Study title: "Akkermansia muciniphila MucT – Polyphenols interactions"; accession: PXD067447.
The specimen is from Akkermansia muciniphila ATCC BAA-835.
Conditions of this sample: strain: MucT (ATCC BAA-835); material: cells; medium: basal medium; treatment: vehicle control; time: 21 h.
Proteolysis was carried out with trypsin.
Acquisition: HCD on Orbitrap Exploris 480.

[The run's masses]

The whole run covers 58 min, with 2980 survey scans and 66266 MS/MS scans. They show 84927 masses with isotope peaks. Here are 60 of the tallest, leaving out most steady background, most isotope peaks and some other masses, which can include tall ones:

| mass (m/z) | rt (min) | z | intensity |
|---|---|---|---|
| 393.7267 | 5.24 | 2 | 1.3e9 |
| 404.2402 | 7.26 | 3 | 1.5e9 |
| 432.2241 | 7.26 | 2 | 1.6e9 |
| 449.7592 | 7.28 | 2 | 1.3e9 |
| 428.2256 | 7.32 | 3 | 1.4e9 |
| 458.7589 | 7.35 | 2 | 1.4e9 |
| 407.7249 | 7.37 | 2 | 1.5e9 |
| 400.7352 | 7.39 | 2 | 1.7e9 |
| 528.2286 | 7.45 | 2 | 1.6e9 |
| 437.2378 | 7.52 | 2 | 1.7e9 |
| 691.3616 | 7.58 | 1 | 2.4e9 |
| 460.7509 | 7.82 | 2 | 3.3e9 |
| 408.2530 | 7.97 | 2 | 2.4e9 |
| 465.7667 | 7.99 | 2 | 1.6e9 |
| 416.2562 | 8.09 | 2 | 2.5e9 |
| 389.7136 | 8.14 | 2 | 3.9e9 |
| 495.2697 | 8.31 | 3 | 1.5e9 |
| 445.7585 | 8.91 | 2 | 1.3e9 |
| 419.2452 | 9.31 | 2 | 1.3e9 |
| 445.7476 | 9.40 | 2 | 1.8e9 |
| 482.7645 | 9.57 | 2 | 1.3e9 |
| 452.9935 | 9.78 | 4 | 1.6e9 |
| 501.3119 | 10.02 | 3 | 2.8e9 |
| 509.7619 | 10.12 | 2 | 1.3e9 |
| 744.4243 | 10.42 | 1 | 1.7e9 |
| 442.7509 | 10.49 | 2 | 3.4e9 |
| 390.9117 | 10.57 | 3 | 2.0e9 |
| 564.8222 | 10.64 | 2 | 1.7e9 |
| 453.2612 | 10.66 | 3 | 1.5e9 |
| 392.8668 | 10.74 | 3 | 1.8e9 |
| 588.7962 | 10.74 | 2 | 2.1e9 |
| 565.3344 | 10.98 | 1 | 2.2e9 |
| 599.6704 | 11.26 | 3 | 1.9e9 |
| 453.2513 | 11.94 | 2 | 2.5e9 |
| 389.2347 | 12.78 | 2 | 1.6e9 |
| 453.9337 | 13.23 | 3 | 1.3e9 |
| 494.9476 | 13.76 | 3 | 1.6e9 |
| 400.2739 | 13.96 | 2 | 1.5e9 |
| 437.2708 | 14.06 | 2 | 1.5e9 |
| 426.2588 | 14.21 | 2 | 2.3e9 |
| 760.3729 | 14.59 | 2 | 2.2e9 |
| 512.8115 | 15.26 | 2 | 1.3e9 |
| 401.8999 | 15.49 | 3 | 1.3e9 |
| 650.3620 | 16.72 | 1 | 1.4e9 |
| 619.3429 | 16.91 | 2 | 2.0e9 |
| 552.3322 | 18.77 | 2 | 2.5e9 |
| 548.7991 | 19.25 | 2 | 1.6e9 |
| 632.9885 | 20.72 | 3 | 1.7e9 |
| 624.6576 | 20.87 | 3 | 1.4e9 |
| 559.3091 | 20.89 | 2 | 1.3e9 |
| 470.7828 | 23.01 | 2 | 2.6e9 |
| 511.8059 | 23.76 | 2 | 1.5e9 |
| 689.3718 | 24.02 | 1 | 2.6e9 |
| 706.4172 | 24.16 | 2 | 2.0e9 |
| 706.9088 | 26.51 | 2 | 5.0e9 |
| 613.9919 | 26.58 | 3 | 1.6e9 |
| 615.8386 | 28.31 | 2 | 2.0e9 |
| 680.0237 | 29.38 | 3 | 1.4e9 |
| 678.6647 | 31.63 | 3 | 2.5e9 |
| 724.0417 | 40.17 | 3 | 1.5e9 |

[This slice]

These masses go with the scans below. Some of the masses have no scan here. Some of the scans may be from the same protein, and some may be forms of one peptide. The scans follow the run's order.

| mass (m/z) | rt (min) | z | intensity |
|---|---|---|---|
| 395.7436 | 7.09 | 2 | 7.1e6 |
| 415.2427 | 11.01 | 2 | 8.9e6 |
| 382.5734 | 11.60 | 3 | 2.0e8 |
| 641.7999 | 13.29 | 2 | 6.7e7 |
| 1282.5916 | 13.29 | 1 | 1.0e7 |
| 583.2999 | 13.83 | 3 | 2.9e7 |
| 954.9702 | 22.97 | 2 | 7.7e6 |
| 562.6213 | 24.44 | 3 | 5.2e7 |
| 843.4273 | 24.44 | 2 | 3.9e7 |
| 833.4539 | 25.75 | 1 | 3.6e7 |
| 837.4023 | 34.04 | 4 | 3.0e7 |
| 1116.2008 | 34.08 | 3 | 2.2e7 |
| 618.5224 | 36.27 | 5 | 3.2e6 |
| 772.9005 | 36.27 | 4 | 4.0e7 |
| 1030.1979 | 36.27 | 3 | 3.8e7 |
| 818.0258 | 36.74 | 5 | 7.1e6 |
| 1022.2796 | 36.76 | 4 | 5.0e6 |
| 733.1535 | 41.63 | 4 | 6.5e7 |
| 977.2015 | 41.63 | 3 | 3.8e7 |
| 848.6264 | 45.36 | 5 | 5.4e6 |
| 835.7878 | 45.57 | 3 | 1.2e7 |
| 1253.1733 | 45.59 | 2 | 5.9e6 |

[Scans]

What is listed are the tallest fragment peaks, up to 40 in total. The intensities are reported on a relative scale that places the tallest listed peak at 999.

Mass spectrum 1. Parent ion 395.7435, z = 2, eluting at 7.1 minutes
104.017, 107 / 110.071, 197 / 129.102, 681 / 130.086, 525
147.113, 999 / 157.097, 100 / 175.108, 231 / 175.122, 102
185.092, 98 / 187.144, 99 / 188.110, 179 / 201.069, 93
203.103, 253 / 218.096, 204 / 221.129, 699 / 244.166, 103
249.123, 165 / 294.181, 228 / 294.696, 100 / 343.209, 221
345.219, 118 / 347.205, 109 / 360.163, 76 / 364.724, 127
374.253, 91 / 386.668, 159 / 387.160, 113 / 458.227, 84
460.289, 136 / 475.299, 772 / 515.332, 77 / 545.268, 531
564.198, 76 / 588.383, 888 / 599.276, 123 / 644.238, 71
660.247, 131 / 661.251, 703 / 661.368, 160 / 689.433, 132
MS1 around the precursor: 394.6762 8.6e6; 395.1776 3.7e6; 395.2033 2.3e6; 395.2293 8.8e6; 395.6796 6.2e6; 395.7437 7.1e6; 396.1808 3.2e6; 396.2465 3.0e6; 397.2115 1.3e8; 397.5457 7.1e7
Fragment assignments:
147.113  y1
374.253  y3
475.299  y4
588.383  y5
294.696  y5(2+)
689.433  y6
345.219  y6(2+)
203.103  b2
129.102  y1-H2O
130.086  y1-NH3
185.092  b2-H2O
175.108  a2
Best hit: TTITARK [firm]

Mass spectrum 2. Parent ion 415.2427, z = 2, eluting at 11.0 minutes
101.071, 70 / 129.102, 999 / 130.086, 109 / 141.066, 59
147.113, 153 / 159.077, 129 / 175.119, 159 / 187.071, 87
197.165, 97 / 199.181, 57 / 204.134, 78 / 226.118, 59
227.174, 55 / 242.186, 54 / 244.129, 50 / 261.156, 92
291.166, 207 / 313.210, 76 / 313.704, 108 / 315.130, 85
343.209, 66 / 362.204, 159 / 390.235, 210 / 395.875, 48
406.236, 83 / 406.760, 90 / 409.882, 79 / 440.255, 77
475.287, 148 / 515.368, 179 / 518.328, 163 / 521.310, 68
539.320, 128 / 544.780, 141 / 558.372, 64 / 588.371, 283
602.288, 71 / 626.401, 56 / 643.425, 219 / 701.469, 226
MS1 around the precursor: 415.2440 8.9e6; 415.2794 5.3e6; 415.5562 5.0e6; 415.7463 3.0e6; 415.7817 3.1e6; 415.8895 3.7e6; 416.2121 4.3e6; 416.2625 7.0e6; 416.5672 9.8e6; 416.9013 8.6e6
Fragment assignments:
147.113  y1
204.134  y2
291.166  y3
390.235  y4
518.328  y5
440.255  b4
539.320  b5
129.102  y1-H2O
130.086  y1-NH3
521.310  b5-H2O
261.156  b5-H2O(2+)
406.236  precursor-H2O(2+)
226.118  int(VSG-H2O)
244.129  int(VSG)
101.071  immonium Q
Best hit: [-17.0265]-QSIKVSGK [firm]

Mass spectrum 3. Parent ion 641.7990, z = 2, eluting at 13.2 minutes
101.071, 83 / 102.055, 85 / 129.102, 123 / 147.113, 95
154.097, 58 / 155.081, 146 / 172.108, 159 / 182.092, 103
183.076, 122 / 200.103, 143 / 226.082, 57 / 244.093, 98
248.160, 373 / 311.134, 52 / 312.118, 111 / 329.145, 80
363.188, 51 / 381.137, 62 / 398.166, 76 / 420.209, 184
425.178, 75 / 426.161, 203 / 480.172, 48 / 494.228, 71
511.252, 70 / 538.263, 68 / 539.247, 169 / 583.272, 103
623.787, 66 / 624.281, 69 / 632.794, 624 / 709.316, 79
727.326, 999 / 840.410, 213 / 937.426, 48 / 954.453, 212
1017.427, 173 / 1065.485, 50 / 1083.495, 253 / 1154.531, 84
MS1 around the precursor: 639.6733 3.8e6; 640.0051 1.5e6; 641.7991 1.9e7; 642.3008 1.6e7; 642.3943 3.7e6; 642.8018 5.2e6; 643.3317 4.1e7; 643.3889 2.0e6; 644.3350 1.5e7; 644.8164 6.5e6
Fragment assignments:
147.113  y1
248.160  y2
363.188  y3
420.209  y4
583.272  y5
727.326  y7
840.410  y8
954.453  y9
1083.495  y10
1154.531  y11
200.103  b2
329.145  b3
129.102  y1-H2O
709.316  y7-H2O
937.426  y9-NH3
1065.485  y10-H2O
182.092  b2-H2O
183.076  b2-NH3
311.134  b3-H2O
312.118  b3-NH3
425.178  b4-H2O
426.161  b4-NH3
538.263  b5-H2O
539.247  b5-NH3
1017.427  b10-H2O
101.071  a1
172.108  a2
632.794  precursor-H2O(2+)
226.082  int(EN-H2O)
244.093  int(EN)
102.055  immonium E
Best hit: QAENISGYGDTK [firm]

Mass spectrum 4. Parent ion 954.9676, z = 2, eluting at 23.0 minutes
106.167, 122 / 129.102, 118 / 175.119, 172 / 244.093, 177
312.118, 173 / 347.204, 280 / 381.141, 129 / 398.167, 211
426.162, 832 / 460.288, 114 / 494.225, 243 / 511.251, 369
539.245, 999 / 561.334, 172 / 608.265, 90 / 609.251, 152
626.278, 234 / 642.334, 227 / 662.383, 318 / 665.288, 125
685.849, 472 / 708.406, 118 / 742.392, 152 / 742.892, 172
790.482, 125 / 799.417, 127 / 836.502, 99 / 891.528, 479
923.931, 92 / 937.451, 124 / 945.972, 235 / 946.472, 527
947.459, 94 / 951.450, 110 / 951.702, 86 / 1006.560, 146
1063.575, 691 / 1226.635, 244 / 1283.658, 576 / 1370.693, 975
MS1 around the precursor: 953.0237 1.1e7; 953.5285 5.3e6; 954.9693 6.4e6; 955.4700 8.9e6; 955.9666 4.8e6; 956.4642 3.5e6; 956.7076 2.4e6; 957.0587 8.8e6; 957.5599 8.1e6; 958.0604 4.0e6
Fragment assignments:
175.119  y1
347.204  y3
460.288  y4
561.334  y5
662.383  y6
790.482  y7
891.528  y8
1006.560  y9
1063.575  y10
1226.635  y11
1283.658  y12
642.334  y12(2+)
1370.693  y13
685.849  y13(2+)
742.392  y14(2+)
799.417  y15(2+)
312.118  b3
426.162  b4
539.245  b5
626.278  b6
608.265  b6-H2O
609.251  b6-NH3
665.288  b7-H2O
398.167  a4
511.251  a5
945.972  precursor-H2O(2+)
244.093  int(EN)
742.892  y14(2+) 13C
946.472  precursor-H2O(2+) 13C
Best hit: [-17.0265]-QAENISGYGDTKTTITAR [firm]

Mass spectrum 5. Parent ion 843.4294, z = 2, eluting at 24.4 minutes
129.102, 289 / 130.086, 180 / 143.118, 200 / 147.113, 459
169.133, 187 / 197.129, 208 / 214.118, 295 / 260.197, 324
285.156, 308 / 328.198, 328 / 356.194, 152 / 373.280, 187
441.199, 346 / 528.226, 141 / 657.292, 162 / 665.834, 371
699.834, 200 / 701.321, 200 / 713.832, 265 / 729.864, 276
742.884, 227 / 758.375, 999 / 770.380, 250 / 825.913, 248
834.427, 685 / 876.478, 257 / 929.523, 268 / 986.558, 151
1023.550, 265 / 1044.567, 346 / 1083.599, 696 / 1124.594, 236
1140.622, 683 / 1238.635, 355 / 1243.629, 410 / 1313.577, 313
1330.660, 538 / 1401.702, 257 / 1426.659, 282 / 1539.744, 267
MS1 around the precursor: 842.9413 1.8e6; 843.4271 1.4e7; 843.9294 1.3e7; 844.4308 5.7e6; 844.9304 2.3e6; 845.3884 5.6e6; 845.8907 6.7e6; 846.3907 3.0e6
Fragment assignments:
147.113  y1
260.197  y2
373.280  y3
929.523  y8
1083.599  y10
1140.622  y11
1243.629  y12
1330.660  y13
665.834  y13(2+)
1401.702  y14
729.864  y15(2+)
758.375  y16(2+)
285.156  b4
356.194  b5
1313.577  b15
657.292  b15(2+)
1426.659  b16
713.832  b16(2+)
1539.744  b17
770.380  b17(2+)
129.102  y1-H2O
130.086  y1-NH3
528.226  b7-H2O
143.118  a2
328.198  a5
834.427  precursor-H2O(2+)
Best hit: GLGGASCGPGPMGRDIIK [firm]

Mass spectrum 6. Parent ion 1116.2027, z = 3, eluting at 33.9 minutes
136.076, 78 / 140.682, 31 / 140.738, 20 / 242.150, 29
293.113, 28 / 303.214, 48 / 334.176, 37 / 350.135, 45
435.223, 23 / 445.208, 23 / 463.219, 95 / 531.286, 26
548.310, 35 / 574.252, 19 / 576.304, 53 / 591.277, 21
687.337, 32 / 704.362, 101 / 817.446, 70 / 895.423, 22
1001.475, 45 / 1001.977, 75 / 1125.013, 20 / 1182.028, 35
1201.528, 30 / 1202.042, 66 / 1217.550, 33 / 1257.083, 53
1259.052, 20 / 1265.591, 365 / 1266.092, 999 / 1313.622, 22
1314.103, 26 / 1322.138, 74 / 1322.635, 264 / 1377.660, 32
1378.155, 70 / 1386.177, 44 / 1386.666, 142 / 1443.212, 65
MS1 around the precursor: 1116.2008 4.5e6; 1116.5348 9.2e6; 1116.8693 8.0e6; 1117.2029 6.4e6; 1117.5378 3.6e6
Fragment assignments:
303.214  y2
895.423  y7
1001.475  y17(2+)
334.176  b3
463.219  b4
576.304  b5
704.362  b6
817.446  b7
445.208  b4-H2O
687.337  b6-NH3
435.223  a4
548.310  a5
350.135  int(GYE)
136.076  immonium Y
1001.977  y17(2+) 13C
Best hit: LGYELQLPANMDNVAYYGRGPEENYADRK [good]

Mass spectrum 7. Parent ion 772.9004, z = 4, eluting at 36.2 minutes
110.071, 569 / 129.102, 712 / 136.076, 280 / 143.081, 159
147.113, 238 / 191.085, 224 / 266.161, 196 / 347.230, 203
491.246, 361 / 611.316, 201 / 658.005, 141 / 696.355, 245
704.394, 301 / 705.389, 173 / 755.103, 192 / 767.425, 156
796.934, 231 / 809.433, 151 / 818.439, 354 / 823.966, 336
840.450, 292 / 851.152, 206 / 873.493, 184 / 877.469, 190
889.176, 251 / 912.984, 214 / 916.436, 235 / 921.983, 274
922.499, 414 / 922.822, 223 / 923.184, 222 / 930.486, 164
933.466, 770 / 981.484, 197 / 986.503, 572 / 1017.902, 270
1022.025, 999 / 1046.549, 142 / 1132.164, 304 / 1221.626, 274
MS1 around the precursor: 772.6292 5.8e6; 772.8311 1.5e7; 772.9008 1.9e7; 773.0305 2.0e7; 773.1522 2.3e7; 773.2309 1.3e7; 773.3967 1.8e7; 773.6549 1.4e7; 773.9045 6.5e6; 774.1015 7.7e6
Fragment assignments:
147.113  y1
347.230  y3
704.394  y7
818.439  y8
933.466  y9
1046.549  y10
796.934  b14(2+)
840.450  b15(2+)
921.983  b16(2+)
986.503  b17(2+)
658.005  b17(3+)
1022.025  b18(2+)
129.102  y1-H2O
916.436  y9-NH3
912.984  b16-H2O(2+)
191.085  a2
110.071  immonium H
136.076  immonium Y
Best hit: SMANGLRELKHELLSYEAIDNGNSVTVK [good]
Likely also present: HKAMDLIGDLTLCGKPILGHVIAIKPGHGPNTELTAK (5+), giving b2 266.161, b6 696.355, b7 809.433, y9 930.486, b9 981.484, y12 1221.626

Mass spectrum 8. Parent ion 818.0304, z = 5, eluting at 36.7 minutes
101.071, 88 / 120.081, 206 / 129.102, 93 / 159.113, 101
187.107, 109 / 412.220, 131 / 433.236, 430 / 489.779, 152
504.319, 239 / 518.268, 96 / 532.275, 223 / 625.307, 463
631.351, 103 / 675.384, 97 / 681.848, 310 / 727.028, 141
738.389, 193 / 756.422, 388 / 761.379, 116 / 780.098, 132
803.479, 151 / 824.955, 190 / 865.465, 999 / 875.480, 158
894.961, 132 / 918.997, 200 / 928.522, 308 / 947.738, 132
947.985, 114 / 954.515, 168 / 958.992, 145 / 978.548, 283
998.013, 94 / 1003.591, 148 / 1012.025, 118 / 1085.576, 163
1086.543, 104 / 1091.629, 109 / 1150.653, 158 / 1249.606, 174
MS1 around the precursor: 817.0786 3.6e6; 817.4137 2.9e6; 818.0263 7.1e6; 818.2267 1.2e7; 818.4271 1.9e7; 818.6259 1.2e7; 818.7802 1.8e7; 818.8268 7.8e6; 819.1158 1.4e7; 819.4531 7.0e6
Fragment assignments:
504.319  y4
803.479  y7
1003.591  y9
1150.653  y10
675.384  y12(2+)
824.955  y15(2+)
875.480  y16(2+)
918.997  y17(2+)
954.515  y18(2+)
1012.025  y19(2+)
187.107  b2
894.961  b17(2+)
958.992  b18(2+)
727.028  b20(3+)
129.102  y1-H2O
631.351  y11-NH3(2+)
159.113  a2
101.071  immonium Q
120.081  immonium F
Best hit: VSLSTDKHTVSGKDFSVQFDASTGELAQFTVNGKPLFK [good]
Likely also present: DAPGEKPSAPIADLILPHLGANTR (3+), giving y5 518.268, y8 865.465, y9 978.548, y10 1091.629, b13 1249.606

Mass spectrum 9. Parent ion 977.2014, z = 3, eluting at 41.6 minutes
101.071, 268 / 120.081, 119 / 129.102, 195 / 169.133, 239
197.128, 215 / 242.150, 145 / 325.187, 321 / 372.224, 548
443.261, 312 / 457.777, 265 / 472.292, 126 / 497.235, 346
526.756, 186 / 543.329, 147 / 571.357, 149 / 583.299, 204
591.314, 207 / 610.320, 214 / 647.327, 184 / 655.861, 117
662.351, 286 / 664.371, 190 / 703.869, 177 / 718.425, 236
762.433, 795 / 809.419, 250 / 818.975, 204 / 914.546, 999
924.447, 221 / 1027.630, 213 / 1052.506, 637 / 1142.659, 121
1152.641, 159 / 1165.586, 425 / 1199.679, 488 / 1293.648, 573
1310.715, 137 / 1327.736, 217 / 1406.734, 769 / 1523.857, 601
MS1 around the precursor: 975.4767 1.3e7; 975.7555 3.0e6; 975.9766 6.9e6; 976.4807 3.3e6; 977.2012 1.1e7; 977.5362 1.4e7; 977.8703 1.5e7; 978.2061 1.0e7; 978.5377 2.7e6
Fragment assignments:
372.224  y4
443.261  y5
571.357  y6
718.425  y7
914.546  y9
457.777  y9(2+)
1027.630  y10
1142.659  y11
1199.679  y12
1327.736  y13
664.371  y13(2+)
1523.857  y15
762.433  y15(2+)
818.975  y16(2+)
591.314  b5
662.351  b6
809.419  b7
924.447  b8
1052.506  b9
526.756  b9(2+)
1165.586  b10
583.299  b10(2+)
1293.648  b11
647.327  b11(2+)
1406.734  b12
703.869  b12(2+)
129.102  y1-H2O
1310.715  y13-NH3
655.861  y13-NH3(2+)
169.133  int(PV-CO)
197.128  int(PV)
242.150  int(QL)
325.187  int(PVQ)
472.292  int(PVFK)
497.235  int(PVQGD)
543.329  int(PVFKA)
610.320  int(PVQGDL)
101.071  immonium Q
120.081  immonium F
Best hit: KGYELAFDQLQLPVQGDLPVFKAPAGK [firm]

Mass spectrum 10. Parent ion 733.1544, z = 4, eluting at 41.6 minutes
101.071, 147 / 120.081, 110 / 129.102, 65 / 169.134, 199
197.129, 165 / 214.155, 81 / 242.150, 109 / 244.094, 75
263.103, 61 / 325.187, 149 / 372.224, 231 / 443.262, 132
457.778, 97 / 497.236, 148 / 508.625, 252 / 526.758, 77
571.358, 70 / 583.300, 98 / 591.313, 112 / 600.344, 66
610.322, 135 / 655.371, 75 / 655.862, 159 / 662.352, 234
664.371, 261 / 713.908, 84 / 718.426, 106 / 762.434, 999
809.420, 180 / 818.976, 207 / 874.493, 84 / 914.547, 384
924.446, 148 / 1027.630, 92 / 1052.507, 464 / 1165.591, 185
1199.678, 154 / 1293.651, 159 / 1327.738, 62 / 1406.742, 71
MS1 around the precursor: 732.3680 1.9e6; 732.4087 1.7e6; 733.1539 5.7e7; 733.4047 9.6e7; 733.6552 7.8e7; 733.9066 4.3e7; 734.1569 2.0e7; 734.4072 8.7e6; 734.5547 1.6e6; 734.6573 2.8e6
Same neutral mass as scan 9, in a different charge state and at about the same time. Recurring here: that scan's y9, y9(2+), y10, y12, y13, y13(2+), y15(2+) and y16(2+).
Fragment assignments:
372.224  y4
443.262  y5
571.358  y6
718.426  y7
914.547  y9
457.778  y9(2+)
1027.630  y10
1199.678  y12
600.344  y12(2+)
1327.738  y13
664.371  y13(2+)
713.908  y14(2+)
762.434  y15(2+)
508.625  y15(3+)
818.976  y16(2+)
591.313  b5
662.352  b6
809.420  b7
924.446  b8
1052.507  b9
526.758  b9(2+)
1165.591  b10
583.300  b10(2+)
1293.651  b11
1406.742  b12
129.102  y1-H2O
655.371  y13-H2O(2+)
655.862  y13-NH3(2+)
874.493  y17-NH3(2+)
169.134  int(PV-CO)
197.129  int(PV)
214.155  int(QL-CO)
242.150  int(QL)
244.094  int(DQ)
263.103  int(FD)
325.187  int(PVQ)
497.236  int(PVQGD)
610.322  int(PVQGDL)
101.071  immonium Q
120.081  immonium F
Best hit: KGYELAFDQLQLPVQGDLPVFKAPAGK [firm]

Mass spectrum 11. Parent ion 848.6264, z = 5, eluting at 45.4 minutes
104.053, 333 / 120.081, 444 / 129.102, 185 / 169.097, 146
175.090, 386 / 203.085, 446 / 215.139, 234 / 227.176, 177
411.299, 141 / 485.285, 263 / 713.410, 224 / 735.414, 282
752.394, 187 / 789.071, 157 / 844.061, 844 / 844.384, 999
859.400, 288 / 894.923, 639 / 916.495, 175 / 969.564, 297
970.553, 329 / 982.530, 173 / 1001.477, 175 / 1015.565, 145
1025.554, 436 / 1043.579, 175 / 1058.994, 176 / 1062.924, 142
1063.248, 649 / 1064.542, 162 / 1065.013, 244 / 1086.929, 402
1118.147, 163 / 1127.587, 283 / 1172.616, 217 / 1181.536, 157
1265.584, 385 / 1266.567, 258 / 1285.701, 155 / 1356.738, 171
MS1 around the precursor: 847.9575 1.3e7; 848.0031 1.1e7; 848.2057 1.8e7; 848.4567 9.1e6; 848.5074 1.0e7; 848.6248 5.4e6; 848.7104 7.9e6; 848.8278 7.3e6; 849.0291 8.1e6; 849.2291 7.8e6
Fragment assignments:
859.400  y14(2+)
894.923  y15(2+)
1001.477  y17(2+)
1058.994  y18(2+)
1181.536  y20(2+)
1265.584  y22(2+)
844.061  y22(3+)
129.102  y1-H2O
104.053  immonium M
Best hit: GNPLELLRLGYELQLPANMDNVAYYGRGPEENYADRK [tentative]

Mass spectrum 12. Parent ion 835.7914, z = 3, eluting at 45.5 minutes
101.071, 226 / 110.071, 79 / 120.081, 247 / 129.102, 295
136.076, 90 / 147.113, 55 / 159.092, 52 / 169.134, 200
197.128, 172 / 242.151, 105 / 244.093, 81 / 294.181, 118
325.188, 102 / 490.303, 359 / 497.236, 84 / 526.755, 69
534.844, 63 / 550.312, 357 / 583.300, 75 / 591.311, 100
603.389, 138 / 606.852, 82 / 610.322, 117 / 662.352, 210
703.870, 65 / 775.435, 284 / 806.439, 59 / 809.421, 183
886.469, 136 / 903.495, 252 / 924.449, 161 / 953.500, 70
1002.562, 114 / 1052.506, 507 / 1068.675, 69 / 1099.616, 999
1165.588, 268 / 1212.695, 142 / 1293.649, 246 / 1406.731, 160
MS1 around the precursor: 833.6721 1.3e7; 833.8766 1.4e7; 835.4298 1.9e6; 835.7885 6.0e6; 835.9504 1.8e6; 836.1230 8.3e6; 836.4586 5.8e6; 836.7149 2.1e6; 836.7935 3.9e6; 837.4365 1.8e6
Against scan 9, this peptide measures about 424.23 Da lighter. Shared peaks include that scan's b8, b9, b9(2+), b10, b10(2+), b11, b12 and b12(2+). Shifted by that mass, divided by the ion's charge: that scan's y10 to 603.389 (y5 here), y12 to 775.435 (y7 here), y13 to 903.495 (y8 here), y15 to 1099.616 (y10 here), y15(2+) to 550.312 (y10(2+) here).
Fragment assignments:
147.113  y1
294.181  y2
197.128  y3(2+)
490.303  y4
603.389  y5
775.435  y7
903.495  y8
1002.562  y9
1099.616  y10
550.312  y10(2+)
1212.695  y11
606.852  y11(2+)
591.311  b5
662.352  b6
809.421  b7
924.449  b8
1052.506  b9
526.755  b9(2+)
1165.588  b10
583.300  b10(2+)
1293.649  b11
1406.731  b12
703.870  b12(2+)
129.102  y1-H2O
886.469  y8-NH3
242.151  int(QL)
244.093  int(DQ)
325.188  int(PVQ)
497.236  int(PVQGD)
610.322  int(PVQGDL)
101.071  immonium Q
120.081  immonium F
136.076  immonium Y
Best hit: KGYELAFDQLQLPVQGDLPVFK [good]

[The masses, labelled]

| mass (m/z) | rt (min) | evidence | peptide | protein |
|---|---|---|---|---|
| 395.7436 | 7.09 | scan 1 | TTITARK | beta-galactosidase (B2UQC2) |
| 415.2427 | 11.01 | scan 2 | [-17.0265]-QSIKVSGK | beta-galactosidase (B2UQC2) |
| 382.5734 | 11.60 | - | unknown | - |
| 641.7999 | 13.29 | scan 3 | QAENISGYGDTK | beta-galactosidase (B2UQC2) |
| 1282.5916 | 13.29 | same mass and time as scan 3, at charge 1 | QAENISGYGDTK | beta-galactosidase (B2UQC2) |
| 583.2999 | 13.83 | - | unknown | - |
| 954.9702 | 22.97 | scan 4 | [-17.0265]-QAENISGYGDTKTTITAR | beta-galactosidase (B2UQC2) |
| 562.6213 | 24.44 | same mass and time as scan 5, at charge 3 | GLGGASCGPGPMGRDIIK | beta-galactosidase (B2UQC2) |
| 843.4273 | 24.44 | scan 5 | GLGGASCGPGPMGRDIIK | beta-galactosidase (B2UQC2) |
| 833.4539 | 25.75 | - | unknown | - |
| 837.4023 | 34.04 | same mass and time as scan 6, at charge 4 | LGYELQLPANMDNVAYYGRGPEENYADRK | beta-galactosidase (B2UQC2) |
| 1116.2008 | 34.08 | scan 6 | LGYELQLPANMDNVAYYGRGPEENYADRK | beta-galactosidase (B2UQC2) |
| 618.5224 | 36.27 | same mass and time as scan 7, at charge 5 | SMANGLRELKHELLSYEAIDNGNSVTVK | beta-galactosidase (B2UQC2) |
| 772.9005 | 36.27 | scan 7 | SMANGLRELKHELLSYEAIDNGNSVTVK | beta-galactosidase (B2UQC2) |
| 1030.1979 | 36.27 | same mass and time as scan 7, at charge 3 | SMANGLRELKHELLSYEAIDNGNSVTVK | beta-galactosidase (B2UQC2) |
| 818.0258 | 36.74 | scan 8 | VSLSTDKHTVSGKDFSVQFDASTGELAQFTVNGKPLFK | beta-galactosidase (B2UQC2) |
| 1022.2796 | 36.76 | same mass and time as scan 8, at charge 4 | VSLSTDKHTVSGKDFSVQFDASTGELAQFTVNGKPLFK | beta-galactosidase (B2UQC2) |
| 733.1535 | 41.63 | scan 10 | KGYELAFDQLQLPVQGDLPVFKAPAGK | beta-galactosidase (B2UQC2) |
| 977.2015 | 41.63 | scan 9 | KGYELAFDQLQLPVQGDLPVFKAPAGK | beta-galactosidase (B2UQC2) |
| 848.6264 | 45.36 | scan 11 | GNPLELLRLGYELQLPANMDNVAYYGRGPEENYADRK (uncertain) | beta-galactosidase (B2UQC2), if the peptide is right |
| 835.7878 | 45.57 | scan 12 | KGYELAFDQLQLPVQGDLPVFK | beta-galactosidase (B2UQC2) |
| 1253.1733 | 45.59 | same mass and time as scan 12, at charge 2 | KGYELAFDQLQLPVQGDLPVFK | beta-galactosidase (B2UQC2) |

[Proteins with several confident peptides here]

- Scans 1, 2, 3, 4, 5, 6, 7, 8, 9, 10 and 12: 10 peptides of beta-galactosidase (Amuc_0824, B2UQC2). These scans cover residues 768-832, 854-908, 950-978 and 1069-1086 of its 1264 residues. Scan 11 may belong here too.